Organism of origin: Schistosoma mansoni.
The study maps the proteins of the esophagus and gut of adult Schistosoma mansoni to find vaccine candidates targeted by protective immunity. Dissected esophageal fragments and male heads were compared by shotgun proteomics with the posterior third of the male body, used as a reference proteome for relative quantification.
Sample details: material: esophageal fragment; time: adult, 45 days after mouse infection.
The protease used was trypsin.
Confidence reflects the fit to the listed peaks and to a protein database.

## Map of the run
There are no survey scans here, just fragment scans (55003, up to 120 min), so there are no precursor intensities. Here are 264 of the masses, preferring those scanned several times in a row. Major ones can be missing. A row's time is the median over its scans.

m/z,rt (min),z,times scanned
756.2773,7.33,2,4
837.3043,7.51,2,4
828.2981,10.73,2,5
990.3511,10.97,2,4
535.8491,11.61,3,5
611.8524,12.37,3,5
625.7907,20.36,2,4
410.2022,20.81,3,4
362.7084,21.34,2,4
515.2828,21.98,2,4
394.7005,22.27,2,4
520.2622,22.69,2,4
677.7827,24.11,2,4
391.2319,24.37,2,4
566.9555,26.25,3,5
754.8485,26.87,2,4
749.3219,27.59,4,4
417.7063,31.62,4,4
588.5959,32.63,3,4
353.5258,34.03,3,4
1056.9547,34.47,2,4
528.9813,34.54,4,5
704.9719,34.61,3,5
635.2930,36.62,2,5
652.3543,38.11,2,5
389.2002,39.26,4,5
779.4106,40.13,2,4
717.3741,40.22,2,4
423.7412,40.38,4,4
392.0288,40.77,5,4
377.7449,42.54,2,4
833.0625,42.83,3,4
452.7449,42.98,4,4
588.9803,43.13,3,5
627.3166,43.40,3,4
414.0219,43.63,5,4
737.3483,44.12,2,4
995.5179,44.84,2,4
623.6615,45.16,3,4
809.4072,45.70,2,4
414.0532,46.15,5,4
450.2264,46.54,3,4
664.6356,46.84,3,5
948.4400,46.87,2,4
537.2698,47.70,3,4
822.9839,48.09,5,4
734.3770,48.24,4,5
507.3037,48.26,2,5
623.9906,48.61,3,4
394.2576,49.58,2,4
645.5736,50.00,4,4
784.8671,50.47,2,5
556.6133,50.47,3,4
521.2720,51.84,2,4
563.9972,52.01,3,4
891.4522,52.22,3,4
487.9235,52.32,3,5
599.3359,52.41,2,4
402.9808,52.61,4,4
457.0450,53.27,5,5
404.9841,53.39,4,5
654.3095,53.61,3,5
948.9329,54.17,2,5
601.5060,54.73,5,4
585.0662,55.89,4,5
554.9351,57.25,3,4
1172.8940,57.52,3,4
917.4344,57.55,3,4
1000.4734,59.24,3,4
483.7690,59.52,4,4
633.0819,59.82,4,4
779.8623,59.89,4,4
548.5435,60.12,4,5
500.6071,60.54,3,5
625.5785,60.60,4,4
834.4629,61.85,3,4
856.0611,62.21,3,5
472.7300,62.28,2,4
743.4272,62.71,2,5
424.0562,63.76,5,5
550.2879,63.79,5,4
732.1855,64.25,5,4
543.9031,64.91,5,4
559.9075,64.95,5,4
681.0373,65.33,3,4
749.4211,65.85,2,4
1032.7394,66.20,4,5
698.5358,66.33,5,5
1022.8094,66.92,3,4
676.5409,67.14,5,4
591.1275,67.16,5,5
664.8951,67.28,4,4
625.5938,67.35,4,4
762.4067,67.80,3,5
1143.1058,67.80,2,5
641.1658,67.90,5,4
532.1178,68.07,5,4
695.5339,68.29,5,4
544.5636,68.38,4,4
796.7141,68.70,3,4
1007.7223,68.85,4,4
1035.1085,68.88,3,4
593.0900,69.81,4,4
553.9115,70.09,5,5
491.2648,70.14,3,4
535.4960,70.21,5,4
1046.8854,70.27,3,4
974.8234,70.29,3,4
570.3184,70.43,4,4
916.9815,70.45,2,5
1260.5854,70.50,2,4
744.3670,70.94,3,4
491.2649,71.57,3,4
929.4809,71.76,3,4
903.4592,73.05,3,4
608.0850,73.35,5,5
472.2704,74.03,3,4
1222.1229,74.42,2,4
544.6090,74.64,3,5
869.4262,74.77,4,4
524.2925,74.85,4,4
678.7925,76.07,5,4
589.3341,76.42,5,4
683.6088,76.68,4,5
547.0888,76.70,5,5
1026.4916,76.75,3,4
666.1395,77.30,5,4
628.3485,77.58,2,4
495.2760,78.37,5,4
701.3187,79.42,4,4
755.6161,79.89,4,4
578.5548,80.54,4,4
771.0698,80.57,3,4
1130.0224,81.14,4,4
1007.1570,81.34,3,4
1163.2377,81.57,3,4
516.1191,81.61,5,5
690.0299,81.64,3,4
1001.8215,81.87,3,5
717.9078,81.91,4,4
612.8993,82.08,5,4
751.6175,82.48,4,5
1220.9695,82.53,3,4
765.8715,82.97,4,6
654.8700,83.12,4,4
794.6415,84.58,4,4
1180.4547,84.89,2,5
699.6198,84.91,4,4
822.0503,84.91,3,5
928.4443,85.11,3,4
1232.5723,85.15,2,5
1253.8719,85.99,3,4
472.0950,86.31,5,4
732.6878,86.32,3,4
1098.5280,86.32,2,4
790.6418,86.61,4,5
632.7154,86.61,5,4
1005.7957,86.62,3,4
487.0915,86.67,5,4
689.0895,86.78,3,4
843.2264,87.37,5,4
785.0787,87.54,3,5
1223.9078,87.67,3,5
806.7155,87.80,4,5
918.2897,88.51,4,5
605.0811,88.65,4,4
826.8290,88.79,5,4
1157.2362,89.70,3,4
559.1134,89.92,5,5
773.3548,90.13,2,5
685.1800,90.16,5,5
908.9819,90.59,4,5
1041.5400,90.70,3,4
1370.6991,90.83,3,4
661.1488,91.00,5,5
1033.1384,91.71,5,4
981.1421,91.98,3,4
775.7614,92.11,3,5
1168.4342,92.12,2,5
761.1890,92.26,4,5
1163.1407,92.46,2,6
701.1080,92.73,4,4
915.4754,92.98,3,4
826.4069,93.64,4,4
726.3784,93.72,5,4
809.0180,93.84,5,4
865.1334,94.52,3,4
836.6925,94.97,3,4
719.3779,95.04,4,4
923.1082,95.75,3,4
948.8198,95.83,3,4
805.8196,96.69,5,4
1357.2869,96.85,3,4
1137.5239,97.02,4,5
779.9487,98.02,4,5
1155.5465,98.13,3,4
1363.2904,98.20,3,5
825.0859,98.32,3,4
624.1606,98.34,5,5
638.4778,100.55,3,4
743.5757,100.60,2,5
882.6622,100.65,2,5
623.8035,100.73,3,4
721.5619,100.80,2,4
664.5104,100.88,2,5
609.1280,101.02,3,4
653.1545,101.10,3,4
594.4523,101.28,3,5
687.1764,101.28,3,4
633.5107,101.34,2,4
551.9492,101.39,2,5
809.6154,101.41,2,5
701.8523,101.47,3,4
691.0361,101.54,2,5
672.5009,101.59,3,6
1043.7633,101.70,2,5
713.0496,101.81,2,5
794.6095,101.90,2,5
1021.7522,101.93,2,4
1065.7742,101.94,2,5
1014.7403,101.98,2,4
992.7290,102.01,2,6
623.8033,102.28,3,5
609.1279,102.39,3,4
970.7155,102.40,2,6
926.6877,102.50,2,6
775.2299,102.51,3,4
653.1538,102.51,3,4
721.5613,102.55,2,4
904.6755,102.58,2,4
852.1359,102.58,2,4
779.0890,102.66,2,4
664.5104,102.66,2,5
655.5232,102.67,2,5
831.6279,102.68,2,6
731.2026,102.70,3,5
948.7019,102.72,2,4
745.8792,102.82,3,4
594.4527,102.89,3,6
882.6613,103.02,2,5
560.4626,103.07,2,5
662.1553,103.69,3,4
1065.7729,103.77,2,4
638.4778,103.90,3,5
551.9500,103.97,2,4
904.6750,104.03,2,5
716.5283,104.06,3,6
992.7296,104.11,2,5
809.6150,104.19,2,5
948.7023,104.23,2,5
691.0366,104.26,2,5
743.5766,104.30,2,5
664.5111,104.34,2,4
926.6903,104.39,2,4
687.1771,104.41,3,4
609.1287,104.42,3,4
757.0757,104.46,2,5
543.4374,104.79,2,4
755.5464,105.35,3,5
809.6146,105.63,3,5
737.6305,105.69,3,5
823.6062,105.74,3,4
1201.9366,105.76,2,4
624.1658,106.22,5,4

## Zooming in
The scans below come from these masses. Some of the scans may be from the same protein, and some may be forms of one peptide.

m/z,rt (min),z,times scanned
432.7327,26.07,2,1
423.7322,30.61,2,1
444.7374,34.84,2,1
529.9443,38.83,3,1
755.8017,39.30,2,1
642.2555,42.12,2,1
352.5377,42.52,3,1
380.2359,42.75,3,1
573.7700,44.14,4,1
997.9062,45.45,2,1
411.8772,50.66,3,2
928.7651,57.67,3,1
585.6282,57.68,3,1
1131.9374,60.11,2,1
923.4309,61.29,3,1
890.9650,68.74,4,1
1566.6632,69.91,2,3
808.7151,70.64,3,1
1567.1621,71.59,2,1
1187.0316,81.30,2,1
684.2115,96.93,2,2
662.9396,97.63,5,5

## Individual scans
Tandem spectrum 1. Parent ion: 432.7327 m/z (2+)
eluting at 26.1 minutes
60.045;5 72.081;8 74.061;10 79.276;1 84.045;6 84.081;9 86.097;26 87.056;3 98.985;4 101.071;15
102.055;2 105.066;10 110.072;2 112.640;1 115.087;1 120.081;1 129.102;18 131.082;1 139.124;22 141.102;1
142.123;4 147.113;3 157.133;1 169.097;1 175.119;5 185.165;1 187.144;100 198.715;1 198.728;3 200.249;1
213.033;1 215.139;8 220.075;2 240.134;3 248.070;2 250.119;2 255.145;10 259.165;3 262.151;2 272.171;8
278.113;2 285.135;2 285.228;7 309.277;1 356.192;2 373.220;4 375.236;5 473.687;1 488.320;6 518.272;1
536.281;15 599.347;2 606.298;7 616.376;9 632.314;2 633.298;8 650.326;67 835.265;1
Candidate: TINYTPR (99%)
Source protein: Cytochrome c oxidase subunit 6A1, mitochondrial (G4VFB1)
Interpreted peaks: 187.144 a_2 | 650.326 y_5 | 86.097 immonium L/I | 536.281 y_4 | 74.061 a_1 | 255.145 y_2-NH3 | 633.298 y_5-NH3 | 272.171 y_2 | 215.139 b_2 | 175.119 y_1 | 373.220 y_3 | 87.056 immonium N | 278.113 int(NY) | 250.119 int(NY-CO) | 356.192 y_3-NH3 | 632.314 y_5-H2O | 518.272 y_4-H2O

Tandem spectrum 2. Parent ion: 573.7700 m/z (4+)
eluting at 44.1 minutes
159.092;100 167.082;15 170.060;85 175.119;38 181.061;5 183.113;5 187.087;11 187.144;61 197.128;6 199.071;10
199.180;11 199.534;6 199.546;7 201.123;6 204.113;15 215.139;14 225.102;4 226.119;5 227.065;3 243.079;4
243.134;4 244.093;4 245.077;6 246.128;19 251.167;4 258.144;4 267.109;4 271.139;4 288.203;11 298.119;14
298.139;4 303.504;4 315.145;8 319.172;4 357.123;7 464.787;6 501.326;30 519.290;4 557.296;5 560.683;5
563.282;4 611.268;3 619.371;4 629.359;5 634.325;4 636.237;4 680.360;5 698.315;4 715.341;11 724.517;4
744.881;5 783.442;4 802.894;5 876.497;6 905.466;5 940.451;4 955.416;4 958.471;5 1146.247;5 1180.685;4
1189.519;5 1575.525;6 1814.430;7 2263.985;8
Candidate: WQMNEDEMANDKLADGIRR (90%)
Source protein: Transaldolase (G4LZK0)
Interpreted peaks: 159.092 immonium W | 175.119 y_1 | 501.326 y_4 | 298.119 b_2-NH3 | 315.145 b_2 | 464.787 y_8++ | 744.881 y_13++ | 680.360 y_12++ | 244.093 int(ADG) | 783.442 y_7-NH3 | 251.167 y_4++

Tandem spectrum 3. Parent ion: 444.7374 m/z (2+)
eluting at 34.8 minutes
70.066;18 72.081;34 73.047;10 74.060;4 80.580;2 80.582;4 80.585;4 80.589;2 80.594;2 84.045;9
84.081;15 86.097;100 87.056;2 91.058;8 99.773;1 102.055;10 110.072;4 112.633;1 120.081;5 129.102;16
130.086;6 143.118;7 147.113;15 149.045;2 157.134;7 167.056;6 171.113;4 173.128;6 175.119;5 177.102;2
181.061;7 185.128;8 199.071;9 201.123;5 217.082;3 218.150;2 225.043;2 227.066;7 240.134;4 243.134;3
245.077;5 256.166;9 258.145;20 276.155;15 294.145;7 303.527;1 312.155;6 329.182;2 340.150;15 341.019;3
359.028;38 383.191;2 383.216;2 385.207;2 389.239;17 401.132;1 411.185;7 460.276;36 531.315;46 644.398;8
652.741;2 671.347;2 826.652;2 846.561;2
Candidate: EDLAALEK (99%)
Source protein: Tubulin alpha chain (sat1, Q26595)
Interpreted peaks: 86.097 immonium L/I | 531.315 y_5 | 460.276 y_4 | 258.145 y_2-H2O | 389.239 y_3 | 129.102 y_1-H2O | 147.113 y_1 | 276.155 y_2 | 340.150 b_3-H2O | 84.081 immonium K-NH3 | 102.055 a_1 | 256.166 int(LAA) | 84.045 immonium E-H2O | 644.398 y_6 | 185.128 int(LA) | 411.185 b_4-H2O | 157.134 int(LA-CO) | 227.066 b_2-H2O | 130.086 y_1-NH3 | 245.077 b_2 | 243.134 int(LE) | 217.082 a_2 | 385.207 int(AALE)

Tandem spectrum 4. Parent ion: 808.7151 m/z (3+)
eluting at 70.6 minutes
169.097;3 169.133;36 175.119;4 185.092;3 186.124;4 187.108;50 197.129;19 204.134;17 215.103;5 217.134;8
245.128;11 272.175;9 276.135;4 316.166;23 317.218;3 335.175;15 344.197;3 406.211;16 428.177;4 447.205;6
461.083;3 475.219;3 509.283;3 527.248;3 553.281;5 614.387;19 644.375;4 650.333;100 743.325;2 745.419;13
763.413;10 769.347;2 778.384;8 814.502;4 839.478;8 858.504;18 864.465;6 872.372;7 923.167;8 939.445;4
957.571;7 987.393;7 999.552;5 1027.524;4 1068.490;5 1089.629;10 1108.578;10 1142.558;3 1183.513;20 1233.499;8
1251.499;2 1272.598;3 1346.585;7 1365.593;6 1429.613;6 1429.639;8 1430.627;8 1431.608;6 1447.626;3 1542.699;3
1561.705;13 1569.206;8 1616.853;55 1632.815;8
Candidate: DVPVFQC[Carbamidomethyl]HGLEDYTIPFAMGK (99%)
Source protein: palmitoyl-protein hydrolase (SmLPLH, O18501)
Interpreted peaks: 650.333 y_6 | 187.108 a_2 | 316.166 int(PFA) | 204.134 y_2 | 406.211 y_4 | 335.175 y_3 | 763.413 y_7 | 447.205 int(PFAM) | 864.465 y_8 | 553.281 y_5 | 215.103 b_2 | 186.124 y_2-H2O | 1027.524 y_9 | 1142.558 y_10 | 344.197 int(PVF) | 769.347 int(PVFQC[Carbamidomethyl]H)

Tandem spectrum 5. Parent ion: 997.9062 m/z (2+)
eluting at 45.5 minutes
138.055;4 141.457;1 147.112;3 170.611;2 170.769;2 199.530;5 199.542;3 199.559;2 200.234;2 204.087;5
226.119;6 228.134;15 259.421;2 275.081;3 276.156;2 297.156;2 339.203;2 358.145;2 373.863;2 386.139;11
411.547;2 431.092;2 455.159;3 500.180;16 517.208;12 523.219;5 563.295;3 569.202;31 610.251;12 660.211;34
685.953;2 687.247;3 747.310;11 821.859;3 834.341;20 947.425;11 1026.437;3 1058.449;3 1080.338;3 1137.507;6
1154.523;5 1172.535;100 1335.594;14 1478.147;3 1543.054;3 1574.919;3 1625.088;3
Candidate: C[Pyro-carbamidomethyl]ELNC[Carbamidomethyl]YPQLSHSSC[Carbamidomethyl]EK (70%)
Source protein: palmitoyl-protein hydrolase (SmLPLH, O18501), if the peptide is right
Interpreted peaks: 1172.535 y_10 | 660.211 b_5 | 834.341 y_7 | 500.180 b_4 | 228.134 int(LN) | 1335.594 y_11 | 610.251 y_5 | 517.208 int(ELNC[Carbamidomethyl]) | 747.310 y_6 | 386.139 b_3 | 947.425 y_8 | 226.119 int(PQ) | 1154.523 y_10-H2O | 523.219 y_4 | 563.295 int(PQLSH) | 275.081 int(NC[Carbamidomethyl]) | 1058.449 y_9-NH3 | 147.112 y_1 | 276.156 y_2 | 358.145 a_3 | 339.203 int(PQL)

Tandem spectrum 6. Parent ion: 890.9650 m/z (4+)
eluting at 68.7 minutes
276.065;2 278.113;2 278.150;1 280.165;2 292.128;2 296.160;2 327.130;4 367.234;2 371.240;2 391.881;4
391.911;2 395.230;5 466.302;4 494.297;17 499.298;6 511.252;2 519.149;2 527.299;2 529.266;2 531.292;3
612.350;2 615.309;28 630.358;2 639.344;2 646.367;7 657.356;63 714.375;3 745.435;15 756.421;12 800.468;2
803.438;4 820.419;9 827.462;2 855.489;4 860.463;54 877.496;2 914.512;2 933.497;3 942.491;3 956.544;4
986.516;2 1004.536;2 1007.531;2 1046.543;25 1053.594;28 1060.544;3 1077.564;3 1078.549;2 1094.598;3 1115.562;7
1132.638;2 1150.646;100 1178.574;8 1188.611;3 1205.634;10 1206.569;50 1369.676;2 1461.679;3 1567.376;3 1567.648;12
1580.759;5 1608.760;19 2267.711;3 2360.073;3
Candidate: RTIQFVDWC[Carbamidomethyl]PTGFKVGINYQPPTVVPGGDLAK (99%)
Source protein: Tubulin alpha chain (sat1, Q26595)
Interpreted peaks: 1150.646 y_12 | 657.356 y_7 | 860.463 b_7 | 1206.569 b_9 | 1053.594 y_11 | 1046.543 b_8 | 1608.760 b_13 | 494.297 int(PPTVV) | 745.435 b_6 | 756.421 y_8 | 1178.574 a_9 | 646.367 b_5 | 499.298 b_4 | 395.230 int(PPTV) | 1580.759 a_13 | 855.489 y_9 | 327.130 int(PGGD) | 956.544 y_10 | 1461.679 b_12 | 1060.544 b_18++ | 531.292 int(PTGFK) | 511.252 int(PGGDLA) | 1132.638 y_12-H2O | 639.344 y_7-H2O | 630.358 int(PTGFKV) | 527.299 y_11++ | 292.128 int(YQ) | 371.240 b_3 | 278.113 int(NY) | 296.160 int(PPT) | 278.150 int(PPT-H2O)

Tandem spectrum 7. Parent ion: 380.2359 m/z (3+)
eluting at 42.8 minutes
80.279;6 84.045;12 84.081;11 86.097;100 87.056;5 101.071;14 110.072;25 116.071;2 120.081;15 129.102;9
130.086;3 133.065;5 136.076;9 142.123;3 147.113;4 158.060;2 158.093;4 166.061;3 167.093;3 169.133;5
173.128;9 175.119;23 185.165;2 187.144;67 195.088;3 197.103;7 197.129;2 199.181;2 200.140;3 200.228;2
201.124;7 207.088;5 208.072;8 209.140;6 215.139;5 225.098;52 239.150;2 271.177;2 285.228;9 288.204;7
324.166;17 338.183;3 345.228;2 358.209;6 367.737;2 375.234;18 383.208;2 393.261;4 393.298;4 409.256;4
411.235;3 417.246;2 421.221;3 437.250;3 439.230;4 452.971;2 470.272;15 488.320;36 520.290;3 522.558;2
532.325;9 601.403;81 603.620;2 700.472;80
Candidate: TISHVIISLR (99%)
Source protein: RuvB-like helicase (G4VIM8)
Interpreted peaks: 86.097 immonium L/I | 601.403 y_5 | 700.472 y_6 | 187.144 a_2 | 225.098 int(SH) | 488.320 y_4 | 110.072 immonium H | 175.119 y_1 | 375.234 y_3 | 324.166 int(SHV) | 173.128 int(IS-CO) | 197.103 int(SH-CO) | 288.204 y_2 | 201.124 int(IS) | 358.209 y_3-NH3 | 207.088 int(SH-H2O) | 215.139 b_2 | 158.093 y_1-NH3 | 439.230 b_4 | 421.221 b_4-H2O | 338.183 int(ISH) | 437.250 int(ISHV) | 520.290 b_5-H2O | 411.235 a_4 | 271.177 y_2-NH3 | 197.129 b_2-H2O | 417.246 b_8-H2O++

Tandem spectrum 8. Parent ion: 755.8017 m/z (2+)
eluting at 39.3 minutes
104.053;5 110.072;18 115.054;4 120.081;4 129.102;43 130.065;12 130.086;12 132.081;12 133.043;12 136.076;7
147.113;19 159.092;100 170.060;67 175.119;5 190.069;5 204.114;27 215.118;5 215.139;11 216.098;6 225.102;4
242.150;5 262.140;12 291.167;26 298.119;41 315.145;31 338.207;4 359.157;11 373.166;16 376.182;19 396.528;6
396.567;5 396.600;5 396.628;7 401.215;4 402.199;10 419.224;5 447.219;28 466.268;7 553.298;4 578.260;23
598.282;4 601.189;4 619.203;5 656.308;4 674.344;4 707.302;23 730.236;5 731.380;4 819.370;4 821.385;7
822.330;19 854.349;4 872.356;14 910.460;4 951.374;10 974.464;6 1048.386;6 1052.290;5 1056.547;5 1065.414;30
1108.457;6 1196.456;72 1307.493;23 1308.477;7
Candidate: WQMNEDEMANDK (99%)
Source protein: Transaldolase (G4LZK0)
Interpreted peaks: 159.092 immonium W | 1196.456 y_10 | 129.102 y_1-H2O | 298.119 b_2-NH3 | 315.145 b_2 | 1065.414 y_9 | 447.219 y_4 | 1307.493 y_11-NH3 | 707.302 y_6 | 578.260 y_5 | 822.330 y_7 | 376.182 y_3 | 147.113 y_1 | 262.140 y_2 | 130.086 y_1-NH3 | 359.157 y_3-NH3 | 951.374 y_8 | 1048.386 y_9-NH3 | 104.053 immonium M

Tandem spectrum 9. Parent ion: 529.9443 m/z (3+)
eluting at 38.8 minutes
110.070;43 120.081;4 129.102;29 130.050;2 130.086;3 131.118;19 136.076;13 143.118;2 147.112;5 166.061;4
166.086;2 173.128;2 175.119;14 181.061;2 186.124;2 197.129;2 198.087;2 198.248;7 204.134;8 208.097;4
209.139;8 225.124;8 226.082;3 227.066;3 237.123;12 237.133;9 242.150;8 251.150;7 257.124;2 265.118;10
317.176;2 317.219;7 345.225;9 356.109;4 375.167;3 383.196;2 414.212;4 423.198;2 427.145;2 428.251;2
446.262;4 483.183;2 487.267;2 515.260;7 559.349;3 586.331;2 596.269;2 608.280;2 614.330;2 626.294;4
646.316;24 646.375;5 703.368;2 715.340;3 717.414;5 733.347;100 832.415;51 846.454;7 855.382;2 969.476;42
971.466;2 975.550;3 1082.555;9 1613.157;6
Candidate: QDEAGIKEASLELGK (90%)
Source protein: palmitoyl-protein hydrolase (SmLPLH, O18501)
Interpreted peaks: 129.102 y_1-H2O | 204.134 y_2 | 317.219 y_3 | 846.454 y_8 | 717.414 y_7 | 646.375 y_6 | 147.112 y_1 | 356.109 b_3-NH3 | 446.262 y_4 | 559.349 y_5 | 227.066 b_2-NH3 | 226.082 b_2-H2O | 130.086 y_1-NH3 | 428.251 y_4-H2O | 186.124 y_2-H2O | 596.269 b_6-H2O | 427.145 b_4-NH3 | 483.183 b_5-H2O

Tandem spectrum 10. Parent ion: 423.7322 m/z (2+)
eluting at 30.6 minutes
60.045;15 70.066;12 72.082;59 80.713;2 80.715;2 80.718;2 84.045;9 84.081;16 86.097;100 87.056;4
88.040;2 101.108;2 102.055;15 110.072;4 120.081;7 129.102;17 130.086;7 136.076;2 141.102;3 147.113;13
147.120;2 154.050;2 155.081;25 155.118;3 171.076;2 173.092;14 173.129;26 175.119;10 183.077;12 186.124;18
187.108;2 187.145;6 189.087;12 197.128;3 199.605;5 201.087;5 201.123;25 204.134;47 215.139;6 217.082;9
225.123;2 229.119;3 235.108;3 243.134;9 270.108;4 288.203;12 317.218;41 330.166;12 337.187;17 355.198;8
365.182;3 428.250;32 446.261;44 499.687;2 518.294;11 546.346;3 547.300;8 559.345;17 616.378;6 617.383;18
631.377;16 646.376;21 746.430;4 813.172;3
Relative to scan 9, this peptide measures about 741.36 Da lighter. The peaks in common include scan 9's y_1, y_2, y_3, y_4, y_5 and y_6.
Candidate: EASLELGK (99%)
Source protein: palmitoyl-protein hydrolase (SmLPLH, O18501)
Interpreted peaks: 86.097 immonium L/I | 204.134 y_2 | 446.261 y_4 | 317.218 y_3 | 428.250 y_4-H2O | 173.129 int(SL-CO) | 201.123 int(SL) | 646.376 y_6 | 186.124 y_2-H2O | 559.345 y_5 | 129.102 y_1-H2O | 84.081 immonium K-NH3 | 102.055 a_1 | 60.045 immonium S | 173.092 a_2 | 147.113 y_1 | 183.077 b_2-H2O | 330.166 int(SLE) | 243.134 int(LE) | 84.045 immonium E-H2O | 130.086 y_1-NH3 | 215.139 int(LE-CO) | 201.087 b_2 | 270.108 b_3-H2O | 225.123 int(LE-H2O) | 101.108 immonium K | 187.108 y_2-NH3

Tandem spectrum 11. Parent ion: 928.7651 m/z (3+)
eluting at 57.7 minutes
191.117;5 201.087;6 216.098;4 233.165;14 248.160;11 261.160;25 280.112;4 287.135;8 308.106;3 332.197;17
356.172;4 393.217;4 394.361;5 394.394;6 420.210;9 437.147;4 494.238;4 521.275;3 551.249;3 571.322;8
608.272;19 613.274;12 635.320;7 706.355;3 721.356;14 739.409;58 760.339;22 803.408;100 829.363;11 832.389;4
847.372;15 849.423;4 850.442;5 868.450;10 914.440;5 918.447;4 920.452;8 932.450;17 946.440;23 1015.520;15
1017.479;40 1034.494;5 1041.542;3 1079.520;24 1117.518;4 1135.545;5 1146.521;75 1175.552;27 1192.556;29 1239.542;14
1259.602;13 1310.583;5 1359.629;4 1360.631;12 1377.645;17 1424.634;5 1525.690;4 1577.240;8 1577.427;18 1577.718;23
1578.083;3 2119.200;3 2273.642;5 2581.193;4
Candidate: AFHEQFSVAEITNAC[Carbamidomethyl]FEPANQM[Oxidation]VK (99%)
Source protein: a variant or close relative of Tubulin alpha chain (sat1, Q26595)
Interpreted peaks: 803.408 y_7 | 1146.521 b_10 | 739.409 y_7-CH4SO | 1017.479 b_9 | 1175.552 y_10-CH4SO | 1079.520 y_9 | 946.440 b_8 | 760.339 b_6 | 932.450 y_8 | 1015.520 y_9-CH4SO | 847.372 b_7 | 1239.542 y_10 | 1259.602 b_11 | 1360.631 y_12-CH4SO | 613.274 b_5 | 829.363 b_7-H2O | 868.450 y_8-CH4SO | 571.322 y_5-CH4SO | 287.135 int(TNA) | 635.320 y_5 | 201.087 int(AE) | 191.117 a_2 | 914.440 y_8-H2O | 1310.583 y_11 | 1424.634 y_12 | 918.447 a_8 | 356.172 b_3 | 393.217 y_3 | 1525.690 y_13 | 280.112 int(C[Carbamidomethyl]F-CO) | 437.147 int(C[Carbamidomethyl]FE) | 216.098 int(TN) | 706.355 y_6 | 308.106 int(C[Carbamidomethyl]F) | 521.275 y_4

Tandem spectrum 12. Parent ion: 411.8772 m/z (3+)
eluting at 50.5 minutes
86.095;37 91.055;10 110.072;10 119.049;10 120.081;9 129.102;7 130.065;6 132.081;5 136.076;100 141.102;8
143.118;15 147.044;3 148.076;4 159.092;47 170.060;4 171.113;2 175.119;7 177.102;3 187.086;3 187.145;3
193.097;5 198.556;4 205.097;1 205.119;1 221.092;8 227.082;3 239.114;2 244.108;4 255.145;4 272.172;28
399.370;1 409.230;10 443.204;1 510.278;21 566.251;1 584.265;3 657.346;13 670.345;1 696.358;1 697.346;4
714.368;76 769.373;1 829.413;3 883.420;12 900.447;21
Candidate: YGLWGFTHPR (99%)
Source protein: Cytochrome c oxidase subunit 6A1, mitochondrial (G4VFB1)
Interpreted peaks: 136.076 immonium Y | 714.368 y_6 | 159.092 immonium W | 86.095 immonium L/I | 272.172 y_2 | 900.447 y_7 | 510.278 y_4 | 143.118 int(GL-CO) | 657.346 y_5 | 883.420 y_7-NH3 | 409.230 y_3 | 110.072 immonium H | 120.081 immonium F | 221.092 b_2 | 175.119 y_1 | 193.097 a_2 | 244.108 int(WG) | 697.346 y_6-NH3 | 255.145 y_2-NH3 | 177.102 int(GF-CO) | 171.113 int(GL) | 239.114 int(TH) | 696.358 y_6-H2O | 443.204 int(GFTH) | 205.097 int(GF) | 205.119 y_3++

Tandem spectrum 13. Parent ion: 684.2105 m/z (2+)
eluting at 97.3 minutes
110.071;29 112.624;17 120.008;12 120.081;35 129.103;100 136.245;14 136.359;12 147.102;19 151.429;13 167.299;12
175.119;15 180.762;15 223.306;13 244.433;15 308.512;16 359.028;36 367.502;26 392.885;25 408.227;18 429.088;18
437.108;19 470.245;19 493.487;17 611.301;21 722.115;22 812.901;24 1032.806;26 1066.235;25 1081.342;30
Candidate: unknown

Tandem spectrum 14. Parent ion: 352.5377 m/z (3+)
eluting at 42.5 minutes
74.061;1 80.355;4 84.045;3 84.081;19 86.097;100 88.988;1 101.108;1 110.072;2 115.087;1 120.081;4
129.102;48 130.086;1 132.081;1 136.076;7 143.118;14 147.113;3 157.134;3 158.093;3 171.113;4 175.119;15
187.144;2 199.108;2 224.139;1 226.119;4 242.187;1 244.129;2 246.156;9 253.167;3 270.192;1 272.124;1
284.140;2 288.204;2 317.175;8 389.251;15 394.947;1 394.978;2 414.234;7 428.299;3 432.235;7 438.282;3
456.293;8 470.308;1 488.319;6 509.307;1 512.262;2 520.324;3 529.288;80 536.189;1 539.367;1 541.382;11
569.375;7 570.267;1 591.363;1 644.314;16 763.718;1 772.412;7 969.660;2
Candidate: LGLKDPWAR (99%)
Source protein: NADH dehydrogenase [ubiquinone] 1 beta subcomplex subunit 3 (G4VBY8)
Interpreted peaks: 86.097 immonium L/I | 529.288 y_4 | 84.081 immonium K-NH3 | 644.314 y_5 | 175.119 y_1 | 143.118 a_2 | 246.156 y_2 | 432.235 y_3 | 414.234 int(GLKD) | 772.412 y_6 | 171.113 b_2 | 158.093 y_1-NH3 | 284.140 int(PW) | 244.129 int(KD) | 512.262 y_4-NH3 | 509.307 b_5-H2O | 101.108 immonium K | 242.187 int(LK)

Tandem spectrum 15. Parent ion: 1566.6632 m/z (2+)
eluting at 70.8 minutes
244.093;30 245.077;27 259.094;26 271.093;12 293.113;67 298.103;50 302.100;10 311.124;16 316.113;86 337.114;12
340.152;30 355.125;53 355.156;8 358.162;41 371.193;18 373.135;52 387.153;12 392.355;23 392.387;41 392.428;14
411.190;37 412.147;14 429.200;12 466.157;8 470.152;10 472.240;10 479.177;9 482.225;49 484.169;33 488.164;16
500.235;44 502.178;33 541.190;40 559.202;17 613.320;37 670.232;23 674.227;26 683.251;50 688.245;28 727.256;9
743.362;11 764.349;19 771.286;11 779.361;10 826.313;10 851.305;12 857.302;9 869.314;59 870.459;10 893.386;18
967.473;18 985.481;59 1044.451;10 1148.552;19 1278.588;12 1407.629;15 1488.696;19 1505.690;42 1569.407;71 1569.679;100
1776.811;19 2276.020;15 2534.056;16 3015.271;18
Candidate: EDLAALEKDYEEVGVDSVDGEGEGEGEEY (90%)
Source protein: Tubulin alpha chain (sat1, Q26595)
Interpreted peaks: 316.113 int(EGE) | 293.113 y_2-H2O | 869.314 y_8 | 985.481 b_9 | 373.135 int(GEGE) | 683.251 y_6 | 298.103 int(EGE-H2O) | 482.225 b_5-H2O | 500.235 b_5 | 1505.690 b_13 | 358.162 b_3 | 613.320 b_6 | 411.190 b_4-H2O | 244.093 int(GEG) | 340.152 b_3-H2O | 245.077 b_2 | 1488.696 b_13-NH3 | 1148.552 b_10 | 1776.811 b_16 | 967.473 b_9-H2O | 371.193 int(DLAA) | 311.124 y_2 | 851.305 y_8-H2O | 429.200 b_4 | 302.100 int(DGE) | 870.459 b_8 | 472.240 a_5 | 479.177 y_4-H2O

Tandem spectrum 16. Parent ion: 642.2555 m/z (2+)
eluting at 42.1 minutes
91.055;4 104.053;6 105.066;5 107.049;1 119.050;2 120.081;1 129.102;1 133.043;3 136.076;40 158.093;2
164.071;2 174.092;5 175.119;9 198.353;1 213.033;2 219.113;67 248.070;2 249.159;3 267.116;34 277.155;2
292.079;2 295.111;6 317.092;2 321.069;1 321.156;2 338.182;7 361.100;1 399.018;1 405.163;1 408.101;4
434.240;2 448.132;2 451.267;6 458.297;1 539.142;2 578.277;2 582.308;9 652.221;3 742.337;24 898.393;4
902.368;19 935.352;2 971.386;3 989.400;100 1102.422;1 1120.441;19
Candidate: YMSC[Carbamidomethyl]C[Carbamidomethyl]MLYR (99%)
Source protein: a variant or close relative of Tubulin alpha chain (sat1, Q26595)
Interpreted peaks: 989.400 y_7 | 136.076 immonium Y | 267.116 a_2 | 742.337 y_5 | 902.368 y_6 | 1120.441 y_8 | 582.308 y_4 | 175.119 y_1 | 338.182 y_2 | 295.111 b_2 | 104.053 immonium M | 451.267 y_3 | 408.101 int(SC[Carbamidomethyl]C[Carbamidomethyl]) | 133.043 immonium C(cam) | 249.159 int(LY-CO) | 971.386 y_7-H2O | 539.142 int(MSC[Carbamidomethyl]C[Carbamidomethyl]) | 277.155 int(LY) | 434.240 y_3-NH3 | 321.156 y_2-NH3 | 248.070 int(SC[Carbamidomethyl]) | 292.079 int(C[Carbamidomethyl]M) | 158.093 y_1-NH3 | 321.069 int(C[Carbamidomethyl]C[Carbamidomethyl]) | 405.163 int(C[Carbamidomethyl]ML) | 1102.422 y_8-H2O

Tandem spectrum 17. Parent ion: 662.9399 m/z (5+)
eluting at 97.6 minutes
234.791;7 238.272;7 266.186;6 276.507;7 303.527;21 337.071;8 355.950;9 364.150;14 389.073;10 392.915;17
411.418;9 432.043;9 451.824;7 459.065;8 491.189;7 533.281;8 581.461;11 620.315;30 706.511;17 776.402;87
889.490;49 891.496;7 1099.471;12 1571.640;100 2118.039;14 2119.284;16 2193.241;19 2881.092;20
Candidate: unassigned

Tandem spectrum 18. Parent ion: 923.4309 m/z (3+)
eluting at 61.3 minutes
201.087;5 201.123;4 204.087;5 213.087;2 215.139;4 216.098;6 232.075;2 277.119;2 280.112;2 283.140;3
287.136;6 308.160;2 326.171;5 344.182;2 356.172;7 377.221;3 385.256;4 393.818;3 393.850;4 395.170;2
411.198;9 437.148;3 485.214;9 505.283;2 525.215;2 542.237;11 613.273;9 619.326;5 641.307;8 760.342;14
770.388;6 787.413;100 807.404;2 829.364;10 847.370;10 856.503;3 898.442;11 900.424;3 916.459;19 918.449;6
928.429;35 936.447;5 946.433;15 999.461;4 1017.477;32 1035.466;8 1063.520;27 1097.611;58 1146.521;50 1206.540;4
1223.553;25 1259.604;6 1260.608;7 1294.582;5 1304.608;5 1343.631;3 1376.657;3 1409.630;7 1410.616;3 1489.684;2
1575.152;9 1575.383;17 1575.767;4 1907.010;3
Relative to scan 11, the neutral mass is about 16.00 Da lighter. Shared peaks include that scan's b_3, b_5, b_6, b_7, b_8, b_9, b_10 and b_11. Shifted by that mass: scan 11's y_3 to 377.221, y_4 to 505.283, y_5 to 619.326, y_7 to 787.413, y_8 to 916.459.
Candidate: AFHEQFSVAEITNAC[Carbamidomethyl]FEPANQMVK (99%)
Source protein: a variant or close relative of Tubulin alpha chain (sat1, Q26595)
Interpreted peaks: 787.413 y_7 | 1146.521 b_10 | 928.429 b_8-H2O | 1017.477 b_9 | 1063.520 y_9 | 1223.553 y_10 | 916.459 y_8 | 946.433 b_8 | 760.342 b_6 | 898.442 y_8-H2O | 542.237 int(FHEQ) | 847.370 b_7 | 829.364 b_7-H2O | 485.214 b_4 | 613.273 b_5 | 411.198 int(PANQ) | 641.307 int(PANQMV) | 356.172 b_3 | 1260.608 b_11 iso1 | 287.136 int(TNA) | 1259.604 b_11 | 216.098 int(TN) | 770.388 y_7-NH3 | 918.449 a_8 | 619.326 y_5 | 1294.582 y_11 | 326.171 int(EIT-H2O) | 201.087 int(AE) | 999.461 b_9-H2O | 215.139 int(IT) | 377.221 y_3 | 1343.631 b_12-NH3 | 283.140 int(PAN) | 437.148 int(C[Carbamidomethyl]FE) | 344.182 int(EIT) | 277.119 int(FE) | 395.170 int(HEQ) | 232.075 int(AC[Carbamidomethyl]) | 505.283 y_4

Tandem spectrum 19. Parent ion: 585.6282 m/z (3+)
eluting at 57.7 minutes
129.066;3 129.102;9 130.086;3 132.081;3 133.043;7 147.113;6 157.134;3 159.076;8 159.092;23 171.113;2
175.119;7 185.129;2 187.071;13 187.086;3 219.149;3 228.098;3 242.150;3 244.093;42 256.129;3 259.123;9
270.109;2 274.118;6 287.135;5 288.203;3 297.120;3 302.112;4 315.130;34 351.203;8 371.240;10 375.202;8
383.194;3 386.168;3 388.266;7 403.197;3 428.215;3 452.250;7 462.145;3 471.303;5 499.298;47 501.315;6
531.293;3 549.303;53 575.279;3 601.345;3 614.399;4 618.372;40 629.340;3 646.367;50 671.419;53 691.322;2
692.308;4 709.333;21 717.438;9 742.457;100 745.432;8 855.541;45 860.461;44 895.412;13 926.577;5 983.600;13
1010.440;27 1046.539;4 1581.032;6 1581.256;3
Compared with scan 6, this peptide measures about 1805.97 Da lighter. The peaks in common include scan 6's b_3, b_4, b_5, b_6, b_7 and b_8.
Candidate: RTIQFVDWC[Carbamidomethyl]PTGFK (99%)
Source protein: Tubulin alpha chain (sat1, Q26595)
Interpreted peaks: 549.303 y_5 | 646.367 b_5 | 499.298 b_4 | 860.461 b_7 | 618.372 a_5 | 1010.440 y_8 | 159.092 immonium W | 709.333 y_6 | 895.412 y_7 | 371.240 b_3 | 129.102 y_1-H2O | 717.438 a_6 | 745.432 b_6 | 159.076 int(TG) | 351.203 y_3 | 375.202 int(QFV) | 452.250 y_4 | 133.043 immonium C(cam) | 147.113 y_1 | 274.118 int(DW-CO) | 471.303 a_4 | 302.112 int(DW) | 1046.539 b_8 | 692.308 y_6-NH3 | 531.293 y_5-H2O | 629.340 b_5-NH3 | 403.197 int(PTGF) | 242.150 int(IQ) | 130.086 y_1-NH3 | 462.145 int(DWC[Carbamidomethyl]) | 256.129 int(PTG) | 691.322 y_6-H2O

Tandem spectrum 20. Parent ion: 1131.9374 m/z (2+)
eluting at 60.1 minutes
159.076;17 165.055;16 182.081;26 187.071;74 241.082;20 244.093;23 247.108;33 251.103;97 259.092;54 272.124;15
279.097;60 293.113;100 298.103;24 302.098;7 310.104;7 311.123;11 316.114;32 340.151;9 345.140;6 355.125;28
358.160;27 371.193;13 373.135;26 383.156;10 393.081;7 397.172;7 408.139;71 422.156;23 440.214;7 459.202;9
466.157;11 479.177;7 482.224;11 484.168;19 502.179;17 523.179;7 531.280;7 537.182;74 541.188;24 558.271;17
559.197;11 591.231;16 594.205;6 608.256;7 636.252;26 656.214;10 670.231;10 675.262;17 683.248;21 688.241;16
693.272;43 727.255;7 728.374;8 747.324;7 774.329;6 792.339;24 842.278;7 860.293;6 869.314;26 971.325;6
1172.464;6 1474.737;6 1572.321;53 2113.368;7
Relative to scan 15, the neutral mass is about 869.45 Da lighter. Shared peaks include scan 15's y_2, y_6 and y_8. Moved by the same mass: scan 15's b_10 to 279.097 (b_2 here), b_13 to 636.252 (b_5 here).
Candidate: DYEEVGVDSVDGEGEGEGEEY (99%)
Source protein: Tubulin alpha chain (sat1, Q26595)
Interpreted peaks: 293.113 y_2-H2O | 251.103 a_2 | 187.071 int(GE) | 537.182 b_4 | 408.139 b_3 | 279.097 b_2 | 259.092 int(EE) | 693.272 b_6 | 316.114 int(EGE) | 358.160 int(EEV) | 869.314 y_8 | 182.081 y_1 | 636.252 b_5 | 373.135 int(GEGE) | 792.339 b_7 | 298.103 int(EGE-H2O) | 422.156 y_3-H2O | 244.093 int(GEG) | 683.248 y_6 | 241.082 int(EE-H2O) | 675.262 b_6-H2O | 159.076 int(GE-CO) | 272.124 int(GVD) | 371.193 int(VGVD) | 311.123 y_2 | 340.151 int(EEV-H2O) | 608.256 a_5 | 479.177 y_4-H2O | 302.098 int(DGE) | 774.329 b_7-H2O

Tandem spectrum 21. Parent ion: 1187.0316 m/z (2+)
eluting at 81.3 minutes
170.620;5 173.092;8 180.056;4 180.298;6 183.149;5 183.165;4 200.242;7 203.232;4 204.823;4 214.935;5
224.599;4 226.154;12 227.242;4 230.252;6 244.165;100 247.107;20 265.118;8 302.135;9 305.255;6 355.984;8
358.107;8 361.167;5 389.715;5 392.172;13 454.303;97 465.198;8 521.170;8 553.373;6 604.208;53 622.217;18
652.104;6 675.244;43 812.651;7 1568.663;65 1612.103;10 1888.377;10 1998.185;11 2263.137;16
Candidate: C[Pyro-carbamidomethyl]DVYTAEYDLEADEYVPLPK (40%)
Source protein: RuvB-like helicase (G4VIM8), if the peptide is right
Interpreted peaks: 244.165 y_2 | 454.303 y_4 | 604.208 b_5-H2O | 675.244 b_6-H2O | 247.107 int(YT-H2O) | 622.217 b_5 | 226.154 y_2-H2O | 302.135 int(TAE) | 173.092 int(TA) | 358.107 b_3 | 521.170 b_4 | 465.198 int(YTAE) | 265.118 int(YT) | 553.373 y_5

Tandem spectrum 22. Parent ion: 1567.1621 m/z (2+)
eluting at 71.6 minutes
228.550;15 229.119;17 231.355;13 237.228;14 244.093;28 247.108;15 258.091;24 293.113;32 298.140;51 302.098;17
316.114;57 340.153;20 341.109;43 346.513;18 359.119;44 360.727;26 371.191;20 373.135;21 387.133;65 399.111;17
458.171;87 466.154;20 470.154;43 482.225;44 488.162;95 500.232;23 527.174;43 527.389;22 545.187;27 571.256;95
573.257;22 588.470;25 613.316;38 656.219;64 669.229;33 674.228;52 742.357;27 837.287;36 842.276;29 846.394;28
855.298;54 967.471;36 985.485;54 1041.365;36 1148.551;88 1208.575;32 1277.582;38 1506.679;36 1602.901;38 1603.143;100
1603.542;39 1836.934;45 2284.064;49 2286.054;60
Candidate: EDLAALEKDYEEVGVDSVEGEGEGDGEEY picked at isotope +1 (90%)
Source protein: a variant or close relative of Tubulin alpha chain (sat1, Q26595)
Interpreted peaks: 1148.551 b_10 | 316.114 int(EGE) | 985.485 b_9 | 855.298 y_8 | 482.225 b_5-H2O | 359.119 int(GEGD) | 1277.582 b_11 | 613.316 b_6 | 1041.365 y_10 | 967.471 b_9-H2O | 837.287 y_8-H2O | 669.229 y_6 | 293.113 y_2-H2O | 244.093 int(GEG) | 742.357 b_7 | 500.232 b_5 | 373.135 int(EGEG) | 340.153 b_3-H2O | 371.191 int(DLAA) | 302.098 int(EGD)

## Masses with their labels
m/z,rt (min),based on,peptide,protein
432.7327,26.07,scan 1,TINYTPR,"Cytochrome c oxidase subunit 6A1, mitochondrial (G4VFB1)"
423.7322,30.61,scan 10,EASLELGK,SmLPLH
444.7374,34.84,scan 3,EDLAALEK,sat1
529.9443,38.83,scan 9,QDEAGIKEASLELGK,SmLPLH
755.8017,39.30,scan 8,WQMNEDEMANDK,Transaldolase (G4LZK0)
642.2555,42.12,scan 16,YMSC[Carbamidomethyl]C[Carbamidomethyl]MLYR,a variant or close relative of sat1
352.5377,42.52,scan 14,LGLKDPWAR,NADH dehydrogenase [ubiquinone] 1 beta subcomplex subunit 3 (G4VBY8)
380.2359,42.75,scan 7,TISHVIISLR,RuvB-like helicase (G4VIM8)
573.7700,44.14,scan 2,WQMNEDEMANDKLADGIRR,Transaldolase (G4LZK0)
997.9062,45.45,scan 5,C[Pyro-carbamidomethyl]ELNC[Carbamidomethyl]YPQLSHSSC[Carbamidomethyl]EK (uncertain),"SmLPLH, if the peptide is right"
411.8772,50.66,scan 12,YGLWGFTHPR,"Cytochrome c oxidase subunit 6A1, mitochondrial (G4VFB1)"
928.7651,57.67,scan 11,AFHEQFSVAEITNAC[Carbamidomethyl]FEPANQM[Oxidation]VK,a variant or close relative of sat1
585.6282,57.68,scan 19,RTIQFVDWC[Carbamidomethyl]PTGFK,sat1
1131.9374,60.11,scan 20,DYEEVGVDSVDGEGEGEGEEY,sat1
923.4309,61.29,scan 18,AFHEQFSVAEITNAC[Carbamidomethyl]FEPANQMVK,a variant or close relative of sat1
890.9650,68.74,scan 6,RTIQFVDWC[Carbamidomethyl]PTGFKVGINYQPPTVVPGGDLAK,sat1
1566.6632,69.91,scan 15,EDLAALEKDYEEVGVDSVDGEGEGEGEEY,sat1
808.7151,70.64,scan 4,DVPVFQC[Carbamidomethyl]HGLEDYTIPFAMGK,SmLPLH
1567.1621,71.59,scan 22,EDLAALEKDYEEVGVDSVEGEGEGDGEEY picked at isotope +1,a variant or close relative of sat1
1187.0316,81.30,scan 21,C[Pyro-carbamidomethyl]DVYTAEYDLEADEYVPLPK (only a guess),"RuvB-like helicase (G4VIM8), if the peptide is right"
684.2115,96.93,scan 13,unlabelled,-
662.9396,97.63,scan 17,unlabelled,-

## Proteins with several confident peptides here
- Scans 1 and 12: 2 peptides of Cytochrome c oxidase subunit 6A1, mitochondrial (G4VFB1). These scans cover residues 15-24 and 95-101 of its 111 residues.
- Scans 2 and 8: 2 peptides of Transaldolase (G4LZK0). These scans cover residues 290-308 of its 331 residues.
- Scans 3, 6, 11, 15, 16, 18, 19, 20 and 22: 8 peptides of Tubulin alpha chain (sat1, Q26595) or of its close relatives.
- Scans 4, 9 and 10: 3 peptides of palmitoyl-protein hydrolase (SmLPLH, O18501). These scans cover residues 93-107 and 173-193 of its 239 residues. Scan 5 may belong here too.